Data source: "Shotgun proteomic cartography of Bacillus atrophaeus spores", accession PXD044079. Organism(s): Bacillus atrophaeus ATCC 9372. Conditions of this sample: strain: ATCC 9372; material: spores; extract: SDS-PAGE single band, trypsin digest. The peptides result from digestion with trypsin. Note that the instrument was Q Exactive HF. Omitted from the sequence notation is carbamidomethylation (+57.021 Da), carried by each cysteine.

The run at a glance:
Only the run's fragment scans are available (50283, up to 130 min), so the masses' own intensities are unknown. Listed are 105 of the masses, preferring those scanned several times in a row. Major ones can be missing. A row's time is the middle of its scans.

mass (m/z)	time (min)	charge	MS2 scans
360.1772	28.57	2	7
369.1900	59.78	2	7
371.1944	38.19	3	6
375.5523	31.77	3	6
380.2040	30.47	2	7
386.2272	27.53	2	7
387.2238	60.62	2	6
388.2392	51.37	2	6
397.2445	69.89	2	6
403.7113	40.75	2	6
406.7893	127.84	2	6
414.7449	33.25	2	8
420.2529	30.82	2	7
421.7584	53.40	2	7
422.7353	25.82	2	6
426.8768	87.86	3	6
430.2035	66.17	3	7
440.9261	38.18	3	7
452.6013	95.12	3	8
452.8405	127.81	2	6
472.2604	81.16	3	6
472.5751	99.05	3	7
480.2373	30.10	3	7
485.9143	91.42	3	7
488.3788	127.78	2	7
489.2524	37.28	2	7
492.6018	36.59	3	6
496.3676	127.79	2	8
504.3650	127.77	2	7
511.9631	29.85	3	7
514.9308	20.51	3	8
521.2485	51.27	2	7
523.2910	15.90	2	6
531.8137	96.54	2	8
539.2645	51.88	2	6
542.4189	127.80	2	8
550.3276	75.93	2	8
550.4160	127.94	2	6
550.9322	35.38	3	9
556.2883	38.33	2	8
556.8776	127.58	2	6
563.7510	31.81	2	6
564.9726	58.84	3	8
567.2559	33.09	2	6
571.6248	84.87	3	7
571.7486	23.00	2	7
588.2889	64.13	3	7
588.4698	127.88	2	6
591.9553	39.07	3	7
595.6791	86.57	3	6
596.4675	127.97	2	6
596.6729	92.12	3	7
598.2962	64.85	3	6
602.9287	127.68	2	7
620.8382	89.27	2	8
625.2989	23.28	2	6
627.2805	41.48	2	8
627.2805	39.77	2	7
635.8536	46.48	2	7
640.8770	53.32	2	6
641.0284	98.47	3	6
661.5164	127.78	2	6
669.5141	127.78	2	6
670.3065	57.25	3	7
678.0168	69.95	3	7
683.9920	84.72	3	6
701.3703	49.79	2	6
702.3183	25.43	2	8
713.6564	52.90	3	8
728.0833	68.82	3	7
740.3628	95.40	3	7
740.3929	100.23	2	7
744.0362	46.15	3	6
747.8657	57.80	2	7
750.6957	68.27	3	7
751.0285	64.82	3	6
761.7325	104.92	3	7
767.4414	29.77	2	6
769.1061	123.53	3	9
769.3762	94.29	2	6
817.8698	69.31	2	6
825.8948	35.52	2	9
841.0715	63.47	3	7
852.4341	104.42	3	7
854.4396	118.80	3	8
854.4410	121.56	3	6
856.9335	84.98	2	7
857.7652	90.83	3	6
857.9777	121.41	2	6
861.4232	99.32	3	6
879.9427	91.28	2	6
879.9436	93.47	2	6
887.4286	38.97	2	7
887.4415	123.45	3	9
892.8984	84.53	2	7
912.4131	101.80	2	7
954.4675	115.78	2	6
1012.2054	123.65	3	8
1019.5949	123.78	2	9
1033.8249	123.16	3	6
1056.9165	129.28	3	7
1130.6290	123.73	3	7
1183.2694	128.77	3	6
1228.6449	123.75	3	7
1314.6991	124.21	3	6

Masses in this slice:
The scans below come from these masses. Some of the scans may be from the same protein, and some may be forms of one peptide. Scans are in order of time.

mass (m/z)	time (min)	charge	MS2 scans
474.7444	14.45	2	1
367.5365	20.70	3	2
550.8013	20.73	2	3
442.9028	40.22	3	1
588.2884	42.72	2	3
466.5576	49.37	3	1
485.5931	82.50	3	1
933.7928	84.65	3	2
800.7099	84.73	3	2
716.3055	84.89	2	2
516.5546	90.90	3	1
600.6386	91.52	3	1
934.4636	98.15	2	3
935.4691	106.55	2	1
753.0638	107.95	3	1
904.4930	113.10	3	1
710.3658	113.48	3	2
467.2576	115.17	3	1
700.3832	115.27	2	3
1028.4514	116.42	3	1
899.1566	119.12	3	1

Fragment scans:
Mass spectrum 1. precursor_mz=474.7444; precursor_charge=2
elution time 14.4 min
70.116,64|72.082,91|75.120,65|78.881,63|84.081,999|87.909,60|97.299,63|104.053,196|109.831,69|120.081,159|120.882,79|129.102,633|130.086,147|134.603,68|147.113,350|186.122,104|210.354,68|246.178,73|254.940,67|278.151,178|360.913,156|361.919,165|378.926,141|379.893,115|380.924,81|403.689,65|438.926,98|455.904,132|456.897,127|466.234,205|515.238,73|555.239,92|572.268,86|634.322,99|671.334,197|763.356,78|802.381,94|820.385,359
Interpretation: KGEAEGVMK (confidence 99%)
Annotated peaks: 147.113 [y1], 278.151 [y2], 634.322 [y6], 763.356 [y7], 820.385 [y8], 186.122 [b2], 515.238 [b5], 572.268 [b6], 671.334 [b7], 802.381 [b8], 129.102 [y1-H2O], 130.086 [y1-NH3], 555.239 [b6-NH3], 466.234 [precursor-NH3(2+)], 72.082 [imm. V], 84.081 [imm. K-NH3], 104.053 [imm. M]

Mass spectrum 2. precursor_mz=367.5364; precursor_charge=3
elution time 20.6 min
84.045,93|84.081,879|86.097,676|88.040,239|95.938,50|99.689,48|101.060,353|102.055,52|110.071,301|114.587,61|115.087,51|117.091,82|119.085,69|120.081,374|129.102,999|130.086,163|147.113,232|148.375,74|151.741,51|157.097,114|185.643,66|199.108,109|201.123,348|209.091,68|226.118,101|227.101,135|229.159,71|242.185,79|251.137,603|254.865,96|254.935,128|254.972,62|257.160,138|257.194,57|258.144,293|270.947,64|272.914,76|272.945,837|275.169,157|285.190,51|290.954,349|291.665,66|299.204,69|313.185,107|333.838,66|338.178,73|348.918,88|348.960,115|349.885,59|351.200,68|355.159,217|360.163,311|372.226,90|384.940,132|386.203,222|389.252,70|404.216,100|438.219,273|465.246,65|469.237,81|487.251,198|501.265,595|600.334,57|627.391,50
Interpretation: LKGVSDPEQK (confidence 99%)
Annotated peaks: 147.113 [y1], 275.169 [y2], 404.216 [y3], 501.265 [y4], 251.137 [y4(2+)], 242.185 [b2], 299.204 [b3], 600.334 [b6], 129.102 [y1-H2O], 130.086 [y1-NH3], 257.160 [y2-H2O], 258.144 [y2-NH3], 386.203 [y3-H2O], 291.665 [b6-H2O(2+)], 469.237 [b9-NH3(2+)], 285.190 [int(KGV)], 355.159 [int(PEQ)], 372.226 [int(KGVS)], 84.045 [imm. E-H2O], 84.081 [imm. K-NH3], 86.097 [imm. L/I], 88.040 [imm. D], 102.055 [imm. E]

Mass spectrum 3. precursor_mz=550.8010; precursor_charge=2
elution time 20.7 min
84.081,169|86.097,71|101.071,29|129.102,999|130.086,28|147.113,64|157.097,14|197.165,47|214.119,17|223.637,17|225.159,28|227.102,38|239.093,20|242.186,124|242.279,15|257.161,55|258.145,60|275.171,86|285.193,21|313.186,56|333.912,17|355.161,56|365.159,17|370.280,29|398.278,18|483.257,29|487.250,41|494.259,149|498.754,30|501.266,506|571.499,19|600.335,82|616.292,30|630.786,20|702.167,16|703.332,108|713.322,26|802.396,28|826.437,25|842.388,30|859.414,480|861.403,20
Same neutral mass as scan 2, at another charge and at about the same time. Shared peaks include that scan's b2, b6, y1, y2 and y4.
Interpretation: LKGVSDPEQK (confidence 99%)
Annotated peaks: 147.113 [y1], 275.171 [y2], 501.266 [y4], 616.292 [y5], 703.332 [y6], 802.396 [y7], 859.414 [y8], 494.259 [y9(2+)], 242.186 [b2], 398.278 [b4], 600.335 [b6], 826.437 [b8], 129.102 [y1-H2O], 130.086 [y1-NH3], 257.161 [y2-H2O], 258.145 [y2-NH3], 483.257 [y4-H2O], 842.388 [y8-NH3], 225.159 [b2-NH3], 370.280 [a4], 157.097 [int(GV)], 227.102 [int(PE)], 285.193 [int(KGV)], 355.161 [int(PEQ)], 84.081 [imm. K-NH3], 86.097 [imm. L/I], 101.071 [imm. Q]

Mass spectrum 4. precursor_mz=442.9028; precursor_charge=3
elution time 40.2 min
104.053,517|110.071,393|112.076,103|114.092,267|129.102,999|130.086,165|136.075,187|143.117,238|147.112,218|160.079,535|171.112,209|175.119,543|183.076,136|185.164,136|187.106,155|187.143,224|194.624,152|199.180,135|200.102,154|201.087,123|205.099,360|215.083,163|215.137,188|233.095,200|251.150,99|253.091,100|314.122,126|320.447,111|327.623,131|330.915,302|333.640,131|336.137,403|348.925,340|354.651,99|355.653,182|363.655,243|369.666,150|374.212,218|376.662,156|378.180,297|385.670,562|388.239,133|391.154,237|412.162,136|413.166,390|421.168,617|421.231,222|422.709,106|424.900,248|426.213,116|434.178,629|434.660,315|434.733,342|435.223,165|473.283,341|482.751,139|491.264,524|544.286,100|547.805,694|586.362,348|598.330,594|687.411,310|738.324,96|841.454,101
Interpretation: MTIIIHDDGRR (confidence 99%)
Annotated peaks: 175.119 [y1], 388.239 [y3], 194.624 [y3(2+)], 378.180 [y6(2+)], 491.264 [y8(2+)], 547.805 [y9(2+)], 598.330 [y10(2+)], 233.095 [b2], 738.324 [y6-NH3], 369.666 [y6-NH3(2+)], 426.213 [y7-NH3(2+)], 482.751 [y8-NH3(2+)], 215.083 [b2-H2O], 205.099 [a2], 104.053 [imm. M], 110.071 [imm. H]

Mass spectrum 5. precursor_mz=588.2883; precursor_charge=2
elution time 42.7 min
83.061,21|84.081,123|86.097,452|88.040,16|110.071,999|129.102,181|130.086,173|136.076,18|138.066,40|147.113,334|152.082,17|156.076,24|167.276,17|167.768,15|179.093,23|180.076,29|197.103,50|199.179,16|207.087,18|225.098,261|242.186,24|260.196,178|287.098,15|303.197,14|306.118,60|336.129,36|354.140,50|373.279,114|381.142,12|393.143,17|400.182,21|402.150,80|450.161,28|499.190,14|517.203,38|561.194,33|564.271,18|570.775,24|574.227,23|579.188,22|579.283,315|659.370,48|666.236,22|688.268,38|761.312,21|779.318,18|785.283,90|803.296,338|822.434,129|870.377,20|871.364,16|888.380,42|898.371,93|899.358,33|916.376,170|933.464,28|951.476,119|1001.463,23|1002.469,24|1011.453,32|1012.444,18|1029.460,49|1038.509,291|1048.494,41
Interpretation: HSEYGNDLLK (confidence 99%)
Annotated peaks: 147.113 [y1], 260.196 [y2], 373.279 [y3], 659.370 [y6], 822.434 [y7], 951.476 [y8], 1038.509 [y9], 225.098 [b2], 354.140 [b3], 517.203 [b4], 574.227 [b5], 688.268 [b6], 803.296 [b7], 402.150 [b7(2+)], 916.376 [b8], 1029.460 [b9], 129.102 [y1-H2O], 130.086 [y1-NH3], 242.186 [y2-H2O], 933.464 [y8-H2O], 207.087 [b2-H2O], 336.129 [b3-H2O], 499.190 [b4-H2O], 785.283 [b7-H2O], 393.143 [b7-H2O(2+)], 898.371 [b8-H2O], 899.358 [b8-NH3], 1011.453 [b9-H2O], 1012.444 [b9-NH3], 197.103 [a2], 888.380 [a8], 1001.463 [a9], 579.283 [precursor-H2O(2+)], 287.098 [int(GND)], 400.182 [int(GNDL)], 450.161 [int(YGND)], 84.081 [imm. K-NH3], 86.097 [imm. L/I], 88.040 [imm. D], 110.071 [imm. H], 136.076 [imm. Y], 1002.469 [a9+i]

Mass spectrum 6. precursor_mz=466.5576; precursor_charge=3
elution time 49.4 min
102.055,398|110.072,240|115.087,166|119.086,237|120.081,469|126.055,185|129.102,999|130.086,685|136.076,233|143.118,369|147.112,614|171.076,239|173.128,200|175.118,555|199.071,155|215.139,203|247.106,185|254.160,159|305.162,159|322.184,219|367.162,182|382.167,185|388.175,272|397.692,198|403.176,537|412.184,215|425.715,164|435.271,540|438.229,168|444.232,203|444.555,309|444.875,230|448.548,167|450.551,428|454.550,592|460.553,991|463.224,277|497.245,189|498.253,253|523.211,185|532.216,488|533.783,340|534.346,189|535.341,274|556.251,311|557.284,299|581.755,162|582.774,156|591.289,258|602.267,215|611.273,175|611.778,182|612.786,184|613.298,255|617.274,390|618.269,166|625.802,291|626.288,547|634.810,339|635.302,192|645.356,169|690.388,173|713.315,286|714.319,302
Interpretation: ESDAILREEVAK with a calcium ion in place of two protons (+37.947 Da); the site is not settled (confidence 40%)
Annotated peaks: 147.112 [y1], 533.783 [y9(2+)], 591.289 [y10(2+)], 634.810 [y11(2+)], 626.288 [b11(2+)], 129.102 [y1-H2O], 130.086 [y1-NH3], 582.774 [y10-NH3(2+)], 625.802 [y11-H2O(2+)], 199.071 [b2-H2O], 532.216 [b9-H2O(2+)], 581.755 [b10-H2O(2+)], 617.274 [b11-H2O(2+)], 102.055 [a1], 460.553 [precursor-H2O(3+)]

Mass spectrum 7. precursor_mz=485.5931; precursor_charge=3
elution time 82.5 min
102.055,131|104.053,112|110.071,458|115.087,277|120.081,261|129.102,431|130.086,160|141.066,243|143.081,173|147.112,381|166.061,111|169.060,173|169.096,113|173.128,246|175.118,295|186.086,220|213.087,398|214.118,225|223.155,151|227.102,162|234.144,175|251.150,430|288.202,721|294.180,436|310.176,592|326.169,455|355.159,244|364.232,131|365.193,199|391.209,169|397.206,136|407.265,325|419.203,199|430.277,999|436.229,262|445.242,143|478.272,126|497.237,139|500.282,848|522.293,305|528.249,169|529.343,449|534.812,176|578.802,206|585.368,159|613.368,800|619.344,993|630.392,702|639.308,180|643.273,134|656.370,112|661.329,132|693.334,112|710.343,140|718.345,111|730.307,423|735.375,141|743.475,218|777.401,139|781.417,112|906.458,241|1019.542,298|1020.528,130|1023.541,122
Interpretation: ANIHIEGTPDLFK (confidence 99%)
Annotated peaks: 147.112 [y1], 294.180 [y2], 407.265 [y3], 522.293 [y4], 619.344 [y5], 310.176 [y5(2+)], 906.458 [y8], 1019.542 [y9], 578.802 [y10(2+)], 186.086 [b2], 436.229 [b4], 735.375 [b7], 129.102 [y1-H2O], 130.086 [y1-NH3], 169.060 [b2-NH3], 419.203 [b4-NH3], 661.329 [b6-NH3], 718.345 [b7-NH3], 326.169 [int(PDL)], 364.232 [int(IHI)], 365.193 [int(NIH)], 102.055 [imm. E], 110.071 [imm. H], 120.081 [imm. F]
Likely interfering peptide: VNPEQAAITVGVVR/3 at m/z 484.94, with 175.118 [y1], 214.118 [b2], 430.277 [y4], 529.343 [y5], 630.392 [y6], 639.308 [b6], 710.343 [b7], 743.475 [y7], 1023.541 [b10]

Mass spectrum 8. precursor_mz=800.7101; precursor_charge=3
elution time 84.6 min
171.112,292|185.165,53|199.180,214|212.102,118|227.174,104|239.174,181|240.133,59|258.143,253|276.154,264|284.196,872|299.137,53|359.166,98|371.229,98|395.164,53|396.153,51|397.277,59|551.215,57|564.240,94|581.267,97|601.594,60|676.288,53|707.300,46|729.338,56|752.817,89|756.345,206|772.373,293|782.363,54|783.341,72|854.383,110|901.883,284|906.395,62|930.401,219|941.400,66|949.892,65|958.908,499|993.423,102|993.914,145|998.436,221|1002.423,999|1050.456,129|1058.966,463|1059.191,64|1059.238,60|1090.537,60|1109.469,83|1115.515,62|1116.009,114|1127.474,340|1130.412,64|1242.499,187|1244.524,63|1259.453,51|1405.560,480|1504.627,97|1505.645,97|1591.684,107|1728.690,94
Interpretation: GIILSGGPNSVYDEGSFRCDEK (confidence 99%)
Annotated peaks: 276.154 [y2], 551.215 [y4], 854.383 [y6], 941.400 [y7], 998.436 [y8], 1127.474 [y9], 564.240 [y9(2+)], 1242.499 [y10], 1405.560 [y11], 1504.627 [y12], 752.817 [y12(2+)], 1591.684 [y13], 901.883 [y15(2+)], 930.401 [y16(2+)], 958.908 [y17(2+)], 1002.423 [y18(2+)], 1058.966 [y19(2+)], 1115.515 [y20(2+)], 171.112 [b2], 284.196 [b3], 397.277 [b4], 258.143 [y2-H2O], 1109.469 [y9-H2O], 949.892 [y17-H2O(2+)], 993.423 [y18-H2O(2+)], 993.914 [y18-NH3(2+)], 1050.456 [y19-NH3(2+)], 199.180 [int(II-CO)], 212.102 [int(PN)], 227.174 [int(II)], 299.137 [int(PNS)], 371.229 [int(ILSG)], 676.288 [int(PNSVYD)], 1116.009 [y20(2+)+i]

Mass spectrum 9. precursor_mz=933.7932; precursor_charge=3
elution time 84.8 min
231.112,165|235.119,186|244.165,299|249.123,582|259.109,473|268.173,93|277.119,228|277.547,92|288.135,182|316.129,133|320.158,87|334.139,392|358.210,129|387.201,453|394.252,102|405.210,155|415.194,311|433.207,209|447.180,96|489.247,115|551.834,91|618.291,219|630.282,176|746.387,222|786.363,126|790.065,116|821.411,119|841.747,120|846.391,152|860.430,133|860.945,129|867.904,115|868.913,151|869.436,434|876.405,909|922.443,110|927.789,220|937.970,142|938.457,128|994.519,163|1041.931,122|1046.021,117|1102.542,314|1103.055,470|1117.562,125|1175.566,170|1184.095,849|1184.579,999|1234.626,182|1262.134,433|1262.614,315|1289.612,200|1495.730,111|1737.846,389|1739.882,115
Interpretation: EFGVYSELHPHTLTAEEIKEMNPK (confidence 99%)
Annotated peaks: 244.165 [y2], 358.210 [y3], 489.247 [y4], 618.291 [y5], 746.387 [y6], 1117.562 [y9], 869.436 [y15(2+)], 937.970 [y16(2+)], 994.519 [y17(2+)], 1102.542 [y19(2+)], 1184.095 [y20(2+)], 1262.134 [y22(2+)], 277.119 [b2], 334.139 [b3], 433.207 [b4], 860.430 [y15-H2O(2+)], 860.945 [y15-NH3(2+)], 1175.566 [y20-NH3(2+)], 259.109 [b2-H2O], 316.129 [b3-H2O], 415.194 [b4-H2O], 249.123 [a2], 405.210 [a4], 927.789 [precursor-H2O(3+)], 235.119 [int(HP)], 320.158 [int(GVY)]

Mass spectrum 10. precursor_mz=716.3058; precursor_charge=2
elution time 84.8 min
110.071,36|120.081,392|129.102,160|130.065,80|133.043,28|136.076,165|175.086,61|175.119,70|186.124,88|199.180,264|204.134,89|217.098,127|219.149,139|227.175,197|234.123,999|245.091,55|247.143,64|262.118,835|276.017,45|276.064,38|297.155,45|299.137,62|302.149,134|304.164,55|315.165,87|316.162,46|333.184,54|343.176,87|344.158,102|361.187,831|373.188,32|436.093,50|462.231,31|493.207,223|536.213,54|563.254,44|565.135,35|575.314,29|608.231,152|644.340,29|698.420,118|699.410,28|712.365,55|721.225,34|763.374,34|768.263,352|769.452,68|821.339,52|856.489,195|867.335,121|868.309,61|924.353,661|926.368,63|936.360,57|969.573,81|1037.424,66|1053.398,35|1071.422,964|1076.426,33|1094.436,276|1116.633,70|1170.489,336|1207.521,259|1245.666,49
Interpretation: NFVFGVCDCEGK (confidence 99%)
Annotated peaks: 204.134 [y2], 493.207 [y4], 608.231 [y5], 768.263 [y6], 867.335 [y7], 924.353 [y8], 1071.422 [y9], 536.213 [y9(2+)], 1170.489 [y10], 262.118 [b2], 361.187 [b3], 129.102 [y1-H2O], 186.124 [y2-H2O], 315.165 [y3-H2O], 245.091 [b2-NH3], 343.176 [b3-H2O], 344.158 [b3-NH3], 234.123 [a2], 219.149 [int(FV-CO)], 247.143 [int(FV)], 276.064 [int(CD)], 304.164 [int(VFG)], 436.093 [int(CDC)], 565.135 [int(CDCE)], 120.081 [imm. F], 133.043 [imm. C(cam)]

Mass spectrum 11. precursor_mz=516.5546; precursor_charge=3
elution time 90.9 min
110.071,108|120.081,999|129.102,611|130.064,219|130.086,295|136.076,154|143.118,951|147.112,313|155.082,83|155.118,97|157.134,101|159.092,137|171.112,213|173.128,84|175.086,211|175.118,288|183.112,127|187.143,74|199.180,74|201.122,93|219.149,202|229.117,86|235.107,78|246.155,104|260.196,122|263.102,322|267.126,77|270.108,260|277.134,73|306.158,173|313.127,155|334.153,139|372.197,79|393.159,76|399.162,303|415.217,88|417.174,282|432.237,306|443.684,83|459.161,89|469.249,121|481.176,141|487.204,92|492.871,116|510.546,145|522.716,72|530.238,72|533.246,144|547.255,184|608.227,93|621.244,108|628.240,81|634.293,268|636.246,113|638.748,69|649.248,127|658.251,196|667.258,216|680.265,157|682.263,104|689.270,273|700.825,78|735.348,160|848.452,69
Interpretation: AVTSIDGMTSDWAR, carrying a calcium ion in place of two protons (+37.947 Da) at an undetermined site (confidence 90%)
Annotated peaks: 175.118 [y1], 246.155 [y2], 432.237 [y3], 547.255 [y4], 634.293 [y5], 735.348 [y6], 638.748 [y11(2+)], 689.270 [y12(2+)], 492.871 [y13(3+)], 171.112 [b2], 682.263 [b7], 530.238 [y4-NH3], 680.265 [y12-H2O(2+)], 143.118 [a2], 510.546 [precursor-H2O(3+)], 159.092 [imm. W]

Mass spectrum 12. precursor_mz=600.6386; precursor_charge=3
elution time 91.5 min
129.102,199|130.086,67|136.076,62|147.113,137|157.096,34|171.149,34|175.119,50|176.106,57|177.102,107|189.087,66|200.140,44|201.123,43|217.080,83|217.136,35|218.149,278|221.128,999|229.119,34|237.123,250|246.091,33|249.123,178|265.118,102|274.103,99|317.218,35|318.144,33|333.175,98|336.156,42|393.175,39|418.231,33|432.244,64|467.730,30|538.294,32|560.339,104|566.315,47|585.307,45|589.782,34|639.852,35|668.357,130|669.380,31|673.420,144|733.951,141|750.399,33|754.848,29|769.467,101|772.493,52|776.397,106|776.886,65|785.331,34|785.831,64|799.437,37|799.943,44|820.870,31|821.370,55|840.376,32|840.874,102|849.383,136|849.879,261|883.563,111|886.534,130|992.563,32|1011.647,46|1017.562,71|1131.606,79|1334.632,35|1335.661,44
Interpretation: TFSEGFNMNVIKVDAK (confidence 99%)
Annotated peaks: 147.113 [y1], 218.149 [y2], 333.175 [y3], 432.244 [y4], 560.339 [y5], 673.420 [y6], 772.493 [y7], 886.534 [y8], 1017.562 [y9], 1131.606 [y10], 566.315 [y10(2+)], 639.852 [y11(2+)], 668.357 [y12(2+)], 776.397 [y14(2+)], 249.123 [b2], 336.156 [b3], 129.102 [y1-H2O], 130.086 [y1-NH3], 200.140 [y2-H2O], 201.123 [y2-NH3], 318.144 [b3-H2O], 221.128 [a2], 189.087 [int(SE-CO)], 217.080 [int(SE)], 246.091 [int(NM)], 274.103 [int(SEG)]

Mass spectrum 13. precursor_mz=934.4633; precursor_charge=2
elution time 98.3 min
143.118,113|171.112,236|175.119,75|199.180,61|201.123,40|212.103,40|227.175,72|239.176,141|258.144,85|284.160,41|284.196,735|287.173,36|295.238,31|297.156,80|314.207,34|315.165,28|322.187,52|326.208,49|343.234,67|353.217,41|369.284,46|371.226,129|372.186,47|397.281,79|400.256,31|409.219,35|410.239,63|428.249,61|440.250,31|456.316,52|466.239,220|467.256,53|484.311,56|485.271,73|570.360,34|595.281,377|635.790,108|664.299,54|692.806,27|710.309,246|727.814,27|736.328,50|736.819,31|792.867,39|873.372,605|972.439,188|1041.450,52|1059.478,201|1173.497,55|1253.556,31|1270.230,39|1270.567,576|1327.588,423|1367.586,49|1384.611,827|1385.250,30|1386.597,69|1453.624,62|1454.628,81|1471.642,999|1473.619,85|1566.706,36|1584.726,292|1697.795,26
Relative to scan 8, the neutral mass is about 532.20 Da lighter. Recurring here: that scan's b2, b3 and b4. Shifted by that mass: scan 8's y6 to 322.187 (y2 here), y8 to 466.239 (y4 here), y9 to 595.281 (y5 here), y10 to 710.309 (y6 here), y11 to 873.372 (y7 here).
Interpretation: GIILSGGPNSVYDEGSFR (confidence 99%)
Annotated peaks: 175.119 [y1], 322.187 [y2], 409.219 [y3], 466.239 [y4], 595.281 [y5], 710.309 [y6], 873.372 [y7], 972.439 [y8], 1059.478 [y9], 1270.567 [y11], 635.790 [y11(2+)], 1327.588 [y12], 664.299 [y12(2+)], 1384.611 [y13], 692.806 [y13(2+)], 1471.642 [y14], 736.328 [y14(2+)], 1584.726 [y15], 792.867 [y15(2+)], 1697.795 [y16], 171.112 [b2], 284.196 [b3], 397.281 [b4], 484.311 [b5], 1367.586 [y13-NH3], 1453.624 [y14-H2O], 1454.628 [y14-NH3], 727.814 [y14-NH3(2+)], 1566.706 [y15-H2O], 143.118 [a2], 369.284 [a4], 456.316 [a5], 199.180 [int(II-CO)], 201.123 [int(LS)], 212.103 [int(PN)], 227.175 [int(II)], 258.144 [int(LSG)], 314.207 [int(ILS)], 315.165 [int(LSGG)], 371.226 [int(ILSG)]

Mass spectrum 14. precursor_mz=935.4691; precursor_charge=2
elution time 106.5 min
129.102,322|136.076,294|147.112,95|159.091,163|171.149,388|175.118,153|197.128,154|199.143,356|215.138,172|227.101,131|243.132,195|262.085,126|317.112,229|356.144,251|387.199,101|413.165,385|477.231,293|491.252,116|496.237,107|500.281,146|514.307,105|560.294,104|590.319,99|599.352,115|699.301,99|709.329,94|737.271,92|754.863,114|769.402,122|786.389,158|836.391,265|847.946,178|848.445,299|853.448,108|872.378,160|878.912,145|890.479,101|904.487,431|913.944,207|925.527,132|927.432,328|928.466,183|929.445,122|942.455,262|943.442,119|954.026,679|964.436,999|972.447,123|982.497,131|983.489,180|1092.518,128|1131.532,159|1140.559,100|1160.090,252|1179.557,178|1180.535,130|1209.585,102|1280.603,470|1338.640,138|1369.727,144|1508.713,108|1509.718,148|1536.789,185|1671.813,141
Interpretation: VVYDITSKPPATIEWE with a sodium ion in place of a proton (+21.982 Da) (unlocalised) (confidence 90%)
Annotated peaks: 699.301 [y5], 964.436 [y8], 1092.518 [y9], 1179.557 [y10], 1280.603 [y11], 1508.713 [y13], 754.863 [y13(2+)], 836.391 [y14(2+)], 199.143 [b2], 477.231 [b4], 590.319 [b5], 1536.789 [b14], 171.149 [a2], 491.252 [int(VYDI)], 136.076 [imm. Y], 159.091 [imm. W], 1509.718 [y13+i]

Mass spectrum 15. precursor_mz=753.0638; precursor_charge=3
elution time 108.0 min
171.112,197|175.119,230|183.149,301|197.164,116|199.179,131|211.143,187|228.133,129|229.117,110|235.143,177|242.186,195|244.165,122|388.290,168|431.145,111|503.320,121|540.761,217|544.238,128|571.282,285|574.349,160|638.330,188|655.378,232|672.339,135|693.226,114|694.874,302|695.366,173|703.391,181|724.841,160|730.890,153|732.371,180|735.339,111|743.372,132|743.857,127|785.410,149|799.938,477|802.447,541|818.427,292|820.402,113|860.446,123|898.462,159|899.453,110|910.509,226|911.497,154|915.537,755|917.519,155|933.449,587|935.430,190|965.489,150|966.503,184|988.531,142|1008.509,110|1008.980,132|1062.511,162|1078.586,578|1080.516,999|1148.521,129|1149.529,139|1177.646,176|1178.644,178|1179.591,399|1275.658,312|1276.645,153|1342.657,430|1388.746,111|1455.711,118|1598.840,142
Interpretation: KIIGNEFIYVFDDEADKLK (confidence 99%)
Annotated peaks: 388.290 [y3], 503.320 [y4], 574.349 [y5], 703.391 [y6], 818.427 [y7], 933.449 [y8], 1080.516 [y9], 540.761 [y9(2+)], 1179.591 [y10], 1342.657 [y11], 1455.711 [y12], 1008.509 [y17(2+)], 242.186 [b2], 655.378 [b6], 802.447 [b7], 915.537 [b8], 1078.586 [b9], 1177.646 [b10], 1062.511 [y9-H2O], 785.410 [b7-NH3], 171.112 [int(IG)], 1178.644 [b10+i]

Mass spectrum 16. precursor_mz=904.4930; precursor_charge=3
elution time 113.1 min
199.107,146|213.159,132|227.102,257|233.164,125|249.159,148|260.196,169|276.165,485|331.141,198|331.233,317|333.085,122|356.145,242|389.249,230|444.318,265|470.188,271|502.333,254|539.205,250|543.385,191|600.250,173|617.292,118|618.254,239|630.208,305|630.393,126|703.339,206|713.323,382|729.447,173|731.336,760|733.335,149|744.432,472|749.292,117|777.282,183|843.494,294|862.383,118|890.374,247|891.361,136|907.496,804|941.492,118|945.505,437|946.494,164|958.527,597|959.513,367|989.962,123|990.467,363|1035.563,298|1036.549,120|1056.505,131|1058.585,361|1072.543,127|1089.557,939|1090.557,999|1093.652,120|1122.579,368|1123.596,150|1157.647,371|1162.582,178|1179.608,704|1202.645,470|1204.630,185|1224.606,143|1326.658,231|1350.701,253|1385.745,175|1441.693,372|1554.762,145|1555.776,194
Interpretation: TKLVNEM[+15.9949]ILVLDFGSQYNQLITR (confidence 90%)
Annotated peaks: 276.165 [y2], 389.249 [y3], 502.333 [y4], 630.393 [y5], 744.432 [y6], 907.496 [y7], 1035.563 [y8], 1122.579 [y9], 1179.608 [y10], 1326.658 [y11], 1441.693 [y12], 1554.762 [y13], 945.505 [b8], 1058.585 [b9], 1157.647 [b10], 1385.745 [b12], 1162.582 [y10-NH3], 1093.652 [b10-CH4SO], 1555.776 [y13+i]

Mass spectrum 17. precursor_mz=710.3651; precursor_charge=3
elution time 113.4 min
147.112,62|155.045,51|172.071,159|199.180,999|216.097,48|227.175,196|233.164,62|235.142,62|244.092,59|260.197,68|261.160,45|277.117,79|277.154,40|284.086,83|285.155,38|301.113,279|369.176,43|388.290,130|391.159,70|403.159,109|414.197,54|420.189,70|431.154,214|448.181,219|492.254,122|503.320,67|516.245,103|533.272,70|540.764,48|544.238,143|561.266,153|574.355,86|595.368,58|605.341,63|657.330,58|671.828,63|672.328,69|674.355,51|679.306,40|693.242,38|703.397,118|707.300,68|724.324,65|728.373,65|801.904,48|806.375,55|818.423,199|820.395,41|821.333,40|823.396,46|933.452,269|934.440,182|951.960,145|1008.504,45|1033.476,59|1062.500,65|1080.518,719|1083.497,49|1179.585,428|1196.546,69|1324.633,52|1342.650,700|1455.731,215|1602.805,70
Compared with scan 15, the neutral mass is about 128.10 Da lighter. The peaks in common include scan 15's y7, y8, y9, y9(2+), y10, y11, y12 and y17(2+). Moved by the same mass: that scan's b7 to 674.355 (b6 here).
Interpretation: IIGNEFIYVFDDEADKLK (confidence 99%)
Annotated peaks: 147.112 [y1], 260.197 [y2], 388.290 [y3], 503.320 [y4], 574.355 [y5], 703.397 [y6], 818.423 [y7], 933.452 [y8], 1080.518 [y9], 540.764 [y9(2+)], 1179.585 [y10], 1342.650 [y11], 671.828 [y11(2+)], 1455.731 [y12], 728.373 [y12(2+)], 1602.805 [y13], 801.904 [y13(2+)], 951.960 [y16(2+)], 1008.504 [y17(2+)], 227.175 [b2], 674.355 [b6], 1062.500 [y9-H2O], 1324.633 [y11-H2O], 657.330 [b6-NH3], 199.180 [a2], 172.071 [int(GN)], 216.097 [int(NE-CO)], 233.164 [int(FI-CO)], 244.092 [int(NE)], 261.160 [int(FI)], 277.117 [int(EF)], 277.154 [int(IY)], 285.155 [int(IGN)], 301.113 [int(GNE)], 391.159 [int(NEF)], 414.197 [int(IGNE)], 448.181 [int(GNEF)], 672.328 [y11(2+)+i]

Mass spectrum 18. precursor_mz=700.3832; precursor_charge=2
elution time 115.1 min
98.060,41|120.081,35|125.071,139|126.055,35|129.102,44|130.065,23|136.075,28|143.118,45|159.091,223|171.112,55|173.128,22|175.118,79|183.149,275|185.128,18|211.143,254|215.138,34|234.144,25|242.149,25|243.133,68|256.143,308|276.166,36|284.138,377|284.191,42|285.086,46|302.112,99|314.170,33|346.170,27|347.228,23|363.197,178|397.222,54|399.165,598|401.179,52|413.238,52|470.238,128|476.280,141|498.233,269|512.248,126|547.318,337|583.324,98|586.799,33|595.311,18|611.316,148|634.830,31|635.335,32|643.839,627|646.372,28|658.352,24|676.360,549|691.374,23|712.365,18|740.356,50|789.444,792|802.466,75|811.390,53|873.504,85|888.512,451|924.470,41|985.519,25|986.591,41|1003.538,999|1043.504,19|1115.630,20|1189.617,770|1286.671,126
Interpretation: IPWDVLEAISTR (confidence 99%)
Annotated peaks: 175.118 [y1], 276.166 [y2], 363.197 [y3], 476.280 [y4], 547.318 [y5], 676.360 [y6], 789.444 [y7], 888.512 [y8], 1003.538 [y9], 1189.617 [y10], 595.311 [y10(2+)], 1286.671 [y11], 643.839 [y11(2+)], 211.143 [b2], 397.222 [b3], 512.248 [b4], 611.316 [b5], 346.170 [y3-NH3], 658.352 [y6-H2O], 985.519 [y9-H2O], 586.799 [y10-NH3(2+)], 634.830 [y11-H2O(2+)], 183.149 [a2], 583.324 [a5], 691.374 [precursor-H2O(2+)], 185.128 [int(AI)], 215.138 [int(LE-CO)], 243.133 [int(LE)], 256.143 [int(PW-CO)], 284.138 [int(PW)], 302.112 [int(WD)], 314.170 [int(LEA)], 399.165 [int(PWD)], 401.179 [int(WDV)], 498.233 [int(PWDV)], 740.356 [int(PWDVLE)], 159.091 [imm. W], 635.335 [y11-H2O(2+)+i]
Likely interfering peptide: AVLELAGVADILSK/2 at m/z 699.91, with 171.112 [b2], 234.144 [y2], 347.228 [y3], 413.238 [b4], 646.372 [y6], 802.466 [y8], 873.504 [y9], 986.591 [y10], 1115.630 [y11]

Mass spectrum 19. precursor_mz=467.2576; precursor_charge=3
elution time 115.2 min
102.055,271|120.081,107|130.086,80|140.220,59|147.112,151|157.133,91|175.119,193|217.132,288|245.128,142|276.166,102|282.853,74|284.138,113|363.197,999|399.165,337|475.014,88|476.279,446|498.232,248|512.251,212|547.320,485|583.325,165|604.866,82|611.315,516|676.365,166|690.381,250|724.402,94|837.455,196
The same neutral mass as scan 18, at another charge and at about the same time. Shared peaks include scan 18's b4, b5, y1, y2, y3, y4, y5 and y6.
Interpretation: IPWDVLEAISTR (confidence 99%)
Annotated peaks: 175.119 [y1], 276.166 [y2], 363.197 [y3], 476.279 [y4], 547.320 [y5], 676.365 [y6], 512.251 [b4], 611.315 [b5], 724.402 [b6], 583.325 [a5], 284.138 [int(PW)], 399.165 [int(PWD)], 498.232 [int(PWDV)], 102.055 [imm. E]

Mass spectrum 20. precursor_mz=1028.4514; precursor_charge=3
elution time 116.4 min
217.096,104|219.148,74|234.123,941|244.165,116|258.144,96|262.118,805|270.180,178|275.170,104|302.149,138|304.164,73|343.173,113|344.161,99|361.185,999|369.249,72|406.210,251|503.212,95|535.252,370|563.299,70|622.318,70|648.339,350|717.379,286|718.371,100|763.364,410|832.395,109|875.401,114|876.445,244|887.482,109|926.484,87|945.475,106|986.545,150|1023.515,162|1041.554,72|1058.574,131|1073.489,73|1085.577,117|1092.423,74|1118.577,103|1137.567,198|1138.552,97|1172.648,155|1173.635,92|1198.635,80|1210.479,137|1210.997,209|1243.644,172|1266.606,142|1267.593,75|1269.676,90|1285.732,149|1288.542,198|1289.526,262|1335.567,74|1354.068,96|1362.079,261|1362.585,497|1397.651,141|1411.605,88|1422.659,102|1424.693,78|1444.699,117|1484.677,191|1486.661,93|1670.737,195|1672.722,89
Compared with scan 10, this peptide measures about 1651.74 Da heavier. The peaks in common include that scan's b2 and b3. Moved by the same mass, divided by the ion's charge: that scan's y9(2+) to 1362.079 (y22(2+) here).
Interpretation: NFVFGVCDCEGKWSMENFIDIEMQK (confidence 99%)
Annotated peaks: 275.170 [y2], 406.210 [y3], 535.252 [y4], 648.339 [y5], 763.364 [y6], 876.445 [y7], 1023.515 [y8], 1137.567 [y9], 1266.606 [y10], 1397.651 [y11], 1484.677 [y12], 1670.737 [y13], 1288.542 [y21(2+)], 1362.079 [y22(2+)], 1411.605 [y23(2+)], 262.118 [b2], 361.185 [b3], 258.144 [y2-NH3], 343.173 [b3-H2O], 344.161 [b3-NH3], 1210.479 [b10-H2O], 234.123 [a2], 304.164 [int(VFG)], 1362.585 [y22(2+)+i]
Likely interfering peptide: LRGELSQGMILAGEADGVLSVVSIDQSLPK/3 at m/z 1028.22, with 244.165 [y2], 887.482 [y8], 986.545 [y9], 1085.577 [b10], 1172.648 [y11], 1285.732 [y12]

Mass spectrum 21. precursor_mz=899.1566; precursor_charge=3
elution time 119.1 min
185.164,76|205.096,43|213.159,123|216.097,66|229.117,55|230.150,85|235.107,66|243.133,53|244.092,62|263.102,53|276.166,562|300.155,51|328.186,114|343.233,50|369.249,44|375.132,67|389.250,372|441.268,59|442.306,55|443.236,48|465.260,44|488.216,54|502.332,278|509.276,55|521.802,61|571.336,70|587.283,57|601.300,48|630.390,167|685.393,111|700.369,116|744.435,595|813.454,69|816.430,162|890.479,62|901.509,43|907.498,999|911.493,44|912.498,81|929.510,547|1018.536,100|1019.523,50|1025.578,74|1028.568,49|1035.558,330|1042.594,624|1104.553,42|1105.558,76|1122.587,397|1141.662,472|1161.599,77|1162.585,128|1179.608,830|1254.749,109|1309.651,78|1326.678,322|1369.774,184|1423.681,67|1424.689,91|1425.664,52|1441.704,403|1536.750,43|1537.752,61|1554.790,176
Relative to scan 16, this peptide measures about 16.01 Da lighter. The peaks in common include that scan's y6, y7, y8, y9, y10, y11, y12 and y13. Shifted by that mass: that scan's b8 to 929.510, b9 to 1042.594, b10 to 1141.662.
Interpretation: TKLVNEMILVLDFGSQYNQLITR (confidence 99%)
Annotated peaks: 276.166 [y2], 389.250 [y3], 502.332 [y4], 630.390 [y5], 744.435 [y6], 907.498 [y7], 1035.558 [y8], 1122.587 [y9], 1179.608 [y10], 1326.678 [y11], 1441.704 [y12], 1554.790 [y13], 230.150 [b2], 343.233 [b3], 442.306 [b4], 685.393 [b6], 816.430 [b7], 929.510 [b8], 465.260 [b8(2+)], 1042.594 [b9], 521.802 [b9(2+)], 1141.662 [b10], 571.336 [b10(2+)], 1254.749 [b11], 1369.774 [b12], 890.479 [y7-NH3], 1018.536 [y8-NH3], 509.276 [y8-H2O(2+)], 1105.558 [y9-NH3], 1161.599 [y10-H2O], 1162.585 [y10-NH3], 1309.651 [y11-NH3], 1423.681 [y12-H2O], 1424.689 [y12-NH3], 1537.752 [y13-NH3], 911.493 [b8-H2O], 185.164 [int(LV-CO)], 205.096 [int(FG)], 213.159 [int(LV)], 216.097 [int(SQ)], 229.117 [int(LD)], 235.107 [int(DF-CO)], 244.092 [int(NE)], 263.102 [int(DF)], 328.186 [int(VLD)], 375.132 [int(NEM)], 441.268 [int(LVLD)], 488.216 [int(NEMI)]

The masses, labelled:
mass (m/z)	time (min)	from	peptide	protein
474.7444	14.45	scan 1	KGEAEGVMK	guaA
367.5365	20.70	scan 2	LKGVSDPEQK	guaA
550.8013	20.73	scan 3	LKGVSDPEQK	guaA
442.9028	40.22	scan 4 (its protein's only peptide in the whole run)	MTIIIHDDGRR	K+/H+ antiporter for K+ efflux (A0ABM5LUD9) (rests on one peptide)
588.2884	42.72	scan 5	HSEYGNDLLK	guaA
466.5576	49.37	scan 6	ESDAILREEVAK + a calcium ion in place of two protons (+37.947 Da) (site open) (only a guess)	guaA, if the peptide is right
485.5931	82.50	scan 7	ANIHIEGTPDLFK	guaA
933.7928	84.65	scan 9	EFGVYSELHPHTLTAEEIKEMNPK	guaA
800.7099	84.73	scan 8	GIILSGGPNSVYDEGSFRCDEK	guaA
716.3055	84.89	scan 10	NFVFGVCDCEGK	guaA
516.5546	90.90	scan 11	AVTSIDGMTSDWAR with a calcium ion in place of two protons (+37.947 Da); the site is not settled	guaA
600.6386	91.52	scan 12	TFSEGFNMNVIKVDAK	guaA
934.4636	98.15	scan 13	GIILSGGPNSVYDEGSFR	guaA
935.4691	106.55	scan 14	VVYDITSKPPATIEWE plus a sodium ion in place of a proton (+21.982 Da), site not determined	guaA
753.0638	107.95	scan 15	KIIGNEFIYVFDDEADKLK	guaA
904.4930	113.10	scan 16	TKLVNEM[+15.9949]ILVLDFGSQYNQLITR	guaA
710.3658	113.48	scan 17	IIGNEFIYVFDDEADKLK	guaA
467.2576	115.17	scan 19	IPWDVLEAISTR	guaA
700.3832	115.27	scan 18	IPWDVLEAISTR	guaA
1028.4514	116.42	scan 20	NFVFGVCDCEGKWSMENFIDIEMQK	guaA
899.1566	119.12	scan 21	TKLVNEMILVLDFGSQYNQLITR	guaA

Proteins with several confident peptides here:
- Scans 1, 2, 3, 5, 7, 8, 9, 10, 11, 12, 13, 14, 15, 16, 17, 18, 19, 20 and 21: 16 peptides of GMP synthase [glutamine-hydrolyzing] (guaA, A0ABN3Z535). These scans cover residues 2-24, 28-73, 110-122, 177-211, 258-282, 289-298, 300-318, 462-487 and 498-513 of its 513 residues. Scan 6 may belong here too.